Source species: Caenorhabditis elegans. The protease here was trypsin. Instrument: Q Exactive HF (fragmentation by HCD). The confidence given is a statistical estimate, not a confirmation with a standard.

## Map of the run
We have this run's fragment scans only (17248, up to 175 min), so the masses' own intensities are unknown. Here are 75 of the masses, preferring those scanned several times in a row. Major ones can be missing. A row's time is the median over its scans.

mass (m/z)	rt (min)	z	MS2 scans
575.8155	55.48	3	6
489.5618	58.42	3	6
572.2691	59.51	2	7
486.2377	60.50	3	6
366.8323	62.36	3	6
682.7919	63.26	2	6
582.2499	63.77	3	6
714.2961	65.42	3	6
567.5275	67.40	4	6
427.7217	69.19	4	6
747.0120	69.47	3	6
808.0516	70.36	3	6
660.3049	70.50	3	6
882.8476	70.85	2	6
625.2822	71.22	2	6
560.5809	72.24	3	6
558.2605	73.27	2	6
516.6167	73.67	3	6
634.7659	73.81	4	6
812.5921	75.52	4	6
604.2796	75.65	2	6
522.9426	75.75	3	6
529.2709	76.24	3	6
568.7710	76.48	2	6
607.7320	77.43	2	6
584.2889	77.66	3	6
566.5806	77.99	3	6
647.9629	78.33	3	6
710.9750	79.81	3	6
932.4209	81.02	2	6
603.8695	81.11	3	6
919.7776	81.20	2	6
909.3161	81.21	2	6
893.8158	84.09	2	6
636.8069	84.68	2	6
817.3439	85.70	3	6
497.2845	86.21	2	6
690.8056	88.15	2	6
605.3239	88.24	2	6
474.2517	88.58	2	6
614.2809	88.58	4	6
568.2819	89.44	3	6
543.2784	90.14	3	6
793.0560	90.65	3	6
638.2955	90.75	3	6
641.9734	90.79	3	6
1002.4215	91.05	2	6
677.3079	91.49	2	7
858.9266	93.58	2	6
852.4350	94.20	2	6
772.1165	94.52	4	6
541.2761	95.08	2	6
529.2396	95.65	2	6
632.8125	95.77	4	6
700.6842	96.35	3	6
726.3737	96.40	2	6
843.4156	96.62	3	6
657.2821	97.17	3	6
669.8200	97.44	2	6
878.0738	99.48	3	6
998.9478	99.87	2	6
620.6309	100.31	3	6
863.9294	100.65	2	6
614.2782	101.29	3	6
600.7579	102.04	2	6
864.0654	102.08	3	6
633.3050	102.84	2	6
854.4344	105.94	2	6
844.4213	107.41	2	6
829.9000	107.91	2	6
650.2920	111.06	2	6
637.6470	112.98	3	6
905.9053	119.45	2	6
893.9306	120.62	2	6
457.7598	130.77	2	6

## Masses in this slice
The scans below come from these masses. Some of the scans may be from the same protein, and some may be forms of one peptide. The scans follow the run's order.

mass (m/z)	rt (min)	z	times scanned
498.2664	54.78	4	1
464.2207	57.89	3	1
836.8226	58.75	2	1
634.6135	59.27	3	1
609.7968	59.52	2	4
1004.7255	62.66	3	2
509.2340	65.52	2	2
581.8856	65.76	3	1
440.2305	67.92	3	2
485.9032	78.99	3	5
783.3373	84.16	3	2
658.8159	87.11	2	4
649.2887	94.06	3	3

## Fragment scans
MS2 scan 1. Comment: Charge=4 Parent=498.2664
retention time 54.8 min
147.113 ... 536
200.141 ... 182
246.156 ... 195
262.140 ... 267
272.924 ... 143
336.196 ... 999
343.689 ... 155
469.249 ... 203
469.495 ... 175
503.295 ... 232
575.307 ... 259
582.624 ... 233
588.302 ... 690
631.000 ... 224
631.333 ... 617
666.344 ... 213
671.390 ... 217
What each peak is: nothing assigned
Top hit: unknown

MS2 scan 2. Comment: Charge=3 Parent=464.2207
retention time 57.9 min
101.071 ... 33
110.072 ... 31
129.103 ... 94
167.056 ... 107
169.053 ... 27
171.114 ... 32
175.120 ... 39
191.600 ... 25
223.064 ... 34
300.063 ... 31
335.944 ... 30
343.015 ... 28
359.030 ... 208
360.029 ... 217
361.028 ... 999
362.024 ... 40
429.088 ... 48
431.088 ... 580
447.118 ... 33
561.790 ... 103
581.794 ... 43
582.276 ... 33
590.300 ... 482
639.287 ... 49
What each peak is: nothing assigned
Top hit: no confident match

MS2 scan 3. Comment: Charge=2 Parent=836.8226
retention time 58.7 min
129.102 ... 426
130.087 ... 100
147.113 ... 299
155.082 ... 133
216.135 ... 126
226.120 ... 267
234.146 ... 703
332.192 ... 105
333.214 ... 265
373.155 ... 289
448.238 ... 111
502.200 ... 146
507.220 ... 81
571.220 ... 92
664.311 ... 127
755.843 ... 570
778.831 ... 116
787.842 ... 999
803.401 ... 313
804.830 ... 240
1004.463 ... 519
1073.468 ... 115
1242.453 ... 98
What each peak is: y1 at 147.113 | y2 at 234.146 | y3 at 333.214 | y4 at 448.238 | y6 at 664.311 | y9 at 1004.463 | b2 at 155.082 | b3 at 226.120 | b4 at 373.155 | b5 at 502.200 | y1-H2O at 129.102 | y1-NH3 at 130.087 | y2-H2O at 216.135 | y10-H3PO4 at 1073.468 | b6-H3PO4 at 571.220 | b12-H3PO4 at 1242.453 | p-H3PO4 2+ at 787.842 | p-CH4SO 2+ at 804.830
Top hit: PGAM[+15.9949]ES[+79.9663]PNESEDVSK, probability 99%
Protein: Protein MAK10 homolog (natc-1, O17003)

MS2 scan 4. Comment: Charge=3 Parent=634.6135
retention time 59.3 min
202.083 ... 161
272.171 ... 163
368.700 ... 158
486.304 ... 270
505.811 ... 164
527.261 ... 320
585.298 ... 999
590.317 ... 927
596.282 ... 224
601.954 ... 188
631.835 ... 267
What each peak is: y2 at 272.171 | y4 at 486.304 | b2 at 202.083 | y10-H3PO4 2+ at 590.317 | b5-H3PO4 at 527.261 | p-H3PO4 3+ at 601.954
Top hit: NSNKT[+79.9663]PRQS[+79.9663]QDLTPR, probability 60%; NS[+79.9663]NKTPRQS[+79.9663]QDLTPR, probability 15%; NSNKT[+79.9663]PRQSQDLT[+79.9663]PR, probability 10%
Same sequence; the site is what is uncertain.
Protein: Soluble guanylate cyclase gcy-31 (gcy-31, Q86C56)

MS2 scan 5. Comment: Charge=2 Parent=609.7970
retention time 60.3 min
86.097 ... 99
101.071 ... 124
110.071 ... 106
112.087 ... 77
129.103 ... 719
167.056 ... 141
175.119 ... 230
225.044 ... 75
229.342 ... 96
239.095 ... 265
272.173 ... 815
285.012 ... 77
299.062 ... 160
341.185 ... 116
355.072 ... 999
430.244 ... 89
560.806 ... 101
What each peak is: y1 at 175.119 | y2 at 272.173 | b3 at 341.185 | p-H3PO4 2+ at 560.806 | Imm-L/I at 86.097 | Imm-Q at 101.071 | Imm-R-NH3 at 112.087
Top hit: KPDPQLTS[+79.9663]PR, probability 85%
Protein: PHD-type domain-containing protein (set-16, G5EGI1)

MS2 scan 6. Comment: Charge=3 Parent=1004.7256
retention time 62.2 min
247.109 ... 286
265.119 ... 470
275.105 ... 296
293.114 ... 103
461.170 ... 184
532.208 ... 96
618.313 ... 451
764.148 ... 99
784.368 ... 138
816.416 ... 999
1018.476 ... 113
What each peak is: y6 at 618.313 | y8 at 816.416 | y10 at 1018.476 | b2 at 293.114 | b2-H2O at 275.105 | b4-H2O at 461.170 | b5-H2O at 532.208 | a2 at 265.119
Top hit: EYEGAEENSDEKSEES[+79.9663]TSDPTPSSEAK, probability 15%; EYEGAEENSDEKS[+79.9663]EESTSDPTPSSEAK, probability 15%; EYEGAEENS[+79.9663]DEKSEESTSDPTPSSEAK, probability 15%; EYEGAEENSDEKSEEST[+79.9663]SDPTPSSEAK, probability 5%
Same sequence; the site is what is uncertain.
Protein: Protein MAK10 homolog (natc-1, O17003), if the peptide is right

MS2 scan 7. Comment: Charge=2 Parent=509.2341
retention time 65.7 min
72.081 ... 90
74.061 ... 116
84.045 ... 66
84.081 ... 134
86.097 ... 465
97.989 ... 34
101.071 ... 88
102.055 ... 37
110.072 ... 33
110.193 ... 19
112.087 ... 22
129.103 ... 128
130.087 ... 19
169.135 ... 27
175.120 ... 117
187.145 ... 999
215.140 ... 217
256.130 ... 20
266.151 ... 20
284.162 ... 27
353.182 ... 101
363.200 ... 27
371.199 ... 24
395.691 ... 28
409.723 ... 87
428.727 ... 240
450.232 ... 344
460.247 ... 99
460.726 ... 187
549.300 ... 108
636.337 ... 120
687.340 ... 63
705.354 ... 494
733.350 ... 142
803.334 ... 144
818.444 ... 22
What each peak is: y1 at 175.120 | y3 at 363.200 | y4 at 450.232 | y5 at 549.300 | y6 at 636.337 | y7 at 803.334 | b2 at 215.140 | y5-H2O 2+ at 266.151 | y7-H3PO4 at 705.354 | y7-H3PO4 2+ at 353.182 | y8-H3PO4 at 818.444 | y8-H3PO4 2+ at 409.723 | b3-H3PO4 at 284.162 | b4-H3PO4 at 371.199 | a1 at 74.061 | a2 at 187.145 | p-H3PO4 2+ at 460.247 | Imm-V at 72.081 | Imm-L/I at 86.097 | Imm-R-NH3 at 112.087
Top hit: TLS[+79.9663]SVSSTR, probability 98%
Protein: Eukaryotic translation initiation factor 3 subunit H (eif-3.H, O01974)

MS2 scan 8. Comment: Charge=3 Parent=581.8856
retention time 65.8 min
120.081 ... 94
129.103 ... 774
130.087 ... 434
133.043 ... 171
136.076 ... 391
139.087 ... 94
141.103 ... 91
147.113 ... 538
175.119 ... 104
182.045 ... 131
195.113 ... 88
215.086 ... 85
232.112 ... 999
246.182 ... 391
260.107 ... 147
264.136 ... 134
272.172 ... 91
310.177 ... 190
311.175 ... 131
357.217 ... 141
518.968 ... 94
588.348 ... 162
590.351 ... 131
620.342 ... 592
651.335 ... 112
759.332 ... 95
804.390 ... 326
What each peak is: nothing assigned
Top hit: unassigned

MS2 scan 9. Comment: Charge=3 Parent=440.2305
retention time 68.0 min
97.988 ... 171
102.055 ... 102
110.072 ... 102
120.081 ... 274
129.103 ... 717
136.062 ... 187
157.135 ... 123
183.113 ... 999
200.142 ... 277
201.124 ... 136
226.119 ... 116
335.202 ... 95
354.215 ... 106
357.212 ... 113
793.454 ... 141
What each peak is: b2 at 200.142 | b7 2+ at 335.202 | b2-NH3 at 183.113 | Imm-E at 102.055
Top hit: KAILGGEC[+57.0215]VDTR, probability 45%
Protein: Lipase (lips-8, Q19941), if the peptide is right

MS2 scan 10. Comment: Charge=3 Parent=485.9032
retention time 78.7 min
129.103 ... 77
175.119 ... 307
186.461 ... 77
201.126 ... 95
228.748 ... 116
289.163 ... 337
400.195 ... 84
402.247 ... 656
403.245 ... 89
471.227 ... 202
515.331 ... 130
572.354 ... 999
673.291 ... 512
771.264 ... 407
What each peak is: y1 at 175.119 | y2 at 289.163 | y3 at 402.247 | y4 at 515.331 | y5 at 572.354 | b7 at 771.264 | b4-H3PO4 at 400.195 | b5-H3PO4 at 471.227 | b7-H3PO4 at 673.291
Top hit: RSSS[+79.9663]ASDLGIINR, probability 35%; RS[+79.9663]SSASDLGIINR, probability 30%; RSS[+79.9663]SASDLGIINR, probability 30%
Same sequence; the site is what is uncertain.
Protein: Phospholipid/glycerol acyltransferase domain-containing protein (acl-5, Q21812)

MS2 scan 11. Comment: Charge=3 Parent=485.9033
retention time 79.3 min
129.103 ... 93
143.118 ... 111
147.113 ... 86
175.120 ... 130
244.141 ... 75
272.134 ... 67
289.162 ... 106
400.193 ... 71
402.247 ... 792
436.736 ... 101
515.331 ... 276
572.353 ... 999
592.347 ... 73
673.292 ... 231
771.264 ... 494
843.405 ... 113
What each peak is: y1 at 175.120 | y2 at 289.162 | y3 at 402.247 | y4 at 515.331 | y5 at 572.353 | b2 at 244.141 | b7 at 771.264 | y2-NH3 at 272.134 | b4-H3PO4 at 400.193 | b7-H3PO4 at 673.292 | b9-H3PO4 at 843.405
Top hit: RSS[+79.9663]SASDLGIINR, probability 40%; RSSS[+79.9663]ASDLGIINR, probability 40%; RSSSAS[+79.9663]DLGIINR, probability 10%; RS[+79.9663]SSASDLGIINR, probability 5%
Same sequence; the site is what is uncertain.
Protein: Phospholipid/glycerol acyltransferase domain-containing protein (acl-5, Q21812)

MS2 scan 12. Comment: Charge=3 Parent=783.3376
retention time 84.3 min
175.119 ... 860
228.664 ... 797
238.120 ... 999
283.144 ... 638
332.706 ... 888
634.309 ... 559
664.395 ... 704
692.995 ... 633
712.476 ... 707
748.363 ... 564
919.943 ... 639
What each peak is: y1 at 175.119 | y5 at 664.395 | y5 2+ at 332.706 | y10 2+ at 634.309 | y12 2+ at 748.363 | y15 2+ at 919.943
Top hit: SSS[+79.9663]PADDIIDTEEEDPHRVR, probability 55%; SS[+79.9663]SPADDIIDTEEEDPHRVR, probability 20%; S[+79.9663]SSPADDIIDTEEEDPHRVR, probability 15%
Same sequence; the site is what is uncertain.
Protein: DnaJ homolog dnj-5 (dnj-5, Q09446)

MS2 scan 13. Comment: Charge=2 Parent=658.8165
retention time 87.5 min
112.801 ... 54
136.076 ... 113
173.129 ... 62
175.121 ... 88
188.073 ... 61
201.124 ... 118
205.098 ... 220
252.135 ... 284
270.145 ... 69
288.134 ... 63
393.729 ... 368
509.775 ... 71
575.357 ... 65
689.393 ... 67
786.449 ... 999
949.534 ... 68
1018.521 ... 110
What each peak is: y1 at 175.121 | y5 at 575.357 | y6 at 689.393 | y7 at 786.449 | y7 2+ at 393.729 | b2 at 201.124 | y9-H3PO4 at 1018.521 | y9-H3PO4 2+ at 509.775 | b3-H3PO4 at 270.145 | a2 at 173.129 | Imm-Y at 136.076
Top hit: VTS[+79.9663]YPNLSTVR, probability 95%
Protein: Uncharacterized protein (tag-18, Q22508)

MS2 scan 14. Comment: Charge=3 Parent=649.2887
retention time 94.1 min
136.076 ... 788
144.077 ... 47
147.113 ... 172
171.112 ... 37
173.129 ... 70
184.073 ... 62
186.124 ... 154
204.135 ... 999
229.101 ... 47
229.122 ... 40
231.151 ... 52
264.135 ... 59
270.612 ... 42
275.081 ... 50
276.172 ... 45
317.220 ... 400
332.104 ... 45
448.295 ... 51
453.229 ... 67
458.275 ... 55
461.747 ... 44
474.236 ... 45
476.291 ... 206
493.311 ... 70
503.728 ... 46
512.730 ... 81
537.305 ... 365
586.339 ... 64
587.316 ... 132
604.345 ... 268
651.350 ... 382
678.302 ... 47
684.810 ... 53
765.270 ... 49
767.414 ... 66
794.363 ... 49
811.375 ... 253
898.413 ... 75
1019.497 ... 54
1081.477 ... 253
What each peak is: y1 at 147.113 | y2 at 204.135 | y3 at 317.220 | y5 at 537.305 | y6 at 651.350 | y7 at 811.375 | y8 at 898.413 | b2 at 276.172 | b4 at 476.291 | b5 at 604.345 | b6 at 767.414 | y2-H2O at 186.124 | y10-H3PO4 2+ at 512.730 | y11-H3PO4 at 1081.477 | b4-H2O at 458.275 | b5-H2O at 586.339 | b5-NH3 at 587.316 | b13-H3PO4 2+ at 684.810 | a4 at 448.295 | LG internal at 171.112 | C[+57.0215]N internal at 275.081 | C[+57.0215]NG internal at 332.104 | Imm-Y at 136.076
Top hit: KFSIQYGS[+79.9663]GSC[+57.0215]NGYLGK, probability 95%
Protein: Aspartic protease 1 (asp-1, G5EEI4)

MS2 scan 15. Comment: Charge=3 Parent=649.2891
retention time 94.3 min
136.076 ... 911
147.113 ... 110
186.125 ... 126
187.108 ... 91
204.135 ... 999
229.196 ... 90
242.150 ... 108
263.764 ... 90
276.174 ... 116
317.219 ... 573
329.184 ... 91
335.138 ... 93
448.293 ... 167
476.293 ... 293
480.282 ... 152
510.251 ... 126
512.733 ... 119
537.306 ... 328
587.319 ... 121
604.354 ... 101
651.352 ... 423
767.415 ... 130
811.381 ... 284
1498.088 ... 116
The same precursor as scan 14 and at about the same time. Recurring here: that scan's b5, b6, y1, y2, y3, y5, y6 and y7.
What each peak is: y1 at 147.113 | y2 at 204.135 | y3 at 317.219 | y4 at 480.282 | y5 at 537.306 | y6 at 651.352 | y7 at 811.381 | b2 at 276.174 | b4 at 476.293 | b5 at 604.354 | b6 at 767.415 | y2-H2O at 186.125 | y2-NH3 at 187.108 | y10-H3PO4 2+ at 512.733 | b5-NH3 at 587.319 | a4 at 448.293 | IQ internal at 242.150 | SIQ internal at 329.184 | NGY internal at 335.138 | Imm-Y at 136.076
Top hit: KFSIQYGS[+79.9663]GSC[+57.0215]NGYLGK, probability 80%; KFSIQYGSGS[+79.9663]C[+57.0215]NGYLGK, probability 20%
Same sequence; the site is what is uncertain.
Protein: Aspartic protease 1 (asp-1, G5EEI4)

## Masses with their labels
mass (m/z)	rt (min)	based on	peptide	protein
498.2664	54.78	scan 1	unknown	-
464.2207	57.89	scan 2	unknown	-
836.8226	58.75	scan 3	PGAM[+15.9949]ES[+79.9663]PNESEDVSK	natc-1
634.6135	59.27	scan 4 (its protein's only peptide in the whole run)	NSNKT[+79.9663]PRQS[+79.9663]QDLTPR (site uncertain)	gcy-31 (rests on one peptide)
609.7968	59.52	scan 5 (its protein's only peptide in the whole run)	KPDPQLTS[+79.9663]PR	set-16 (rests on one peptide)
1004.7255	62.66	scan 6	EYEGAEENSDEKSEES[+79.9663]TSDPTPSSEAK (only a guess)	natc-1, if the peptide is right
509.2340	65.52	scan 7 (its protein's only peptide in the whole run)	TLS[+79.9663]SVSSTR	eif-3.H (rests on one peptide)
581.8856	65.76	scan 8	unknown	-
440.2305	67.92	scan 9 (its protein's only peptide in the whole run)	KAILGGEC[+57.0215]VDTR (only a guess)	lips-8, if the peptide is right (rests on one peptide)
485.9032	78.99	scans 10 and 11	RSS[+79.9663]SASDLGIINR (site uncertain)	acl-5
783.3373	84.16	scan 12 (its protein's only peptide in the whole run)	SSS[+79.9663]PADDIIDTEEEDPHRVR (site uncertain)	dnj-5 (rests on one peptide)
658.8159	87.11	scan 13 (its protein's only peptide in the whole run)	VTS[+79.9663]YPNLSTVR	tag-18 (rests on one peptide)
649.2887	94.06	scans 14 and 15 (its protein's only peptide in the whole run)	KFSIQYGS[+79.9663]GSC[+57.0215]NGYLGK	asp-1 (rests on one peptide)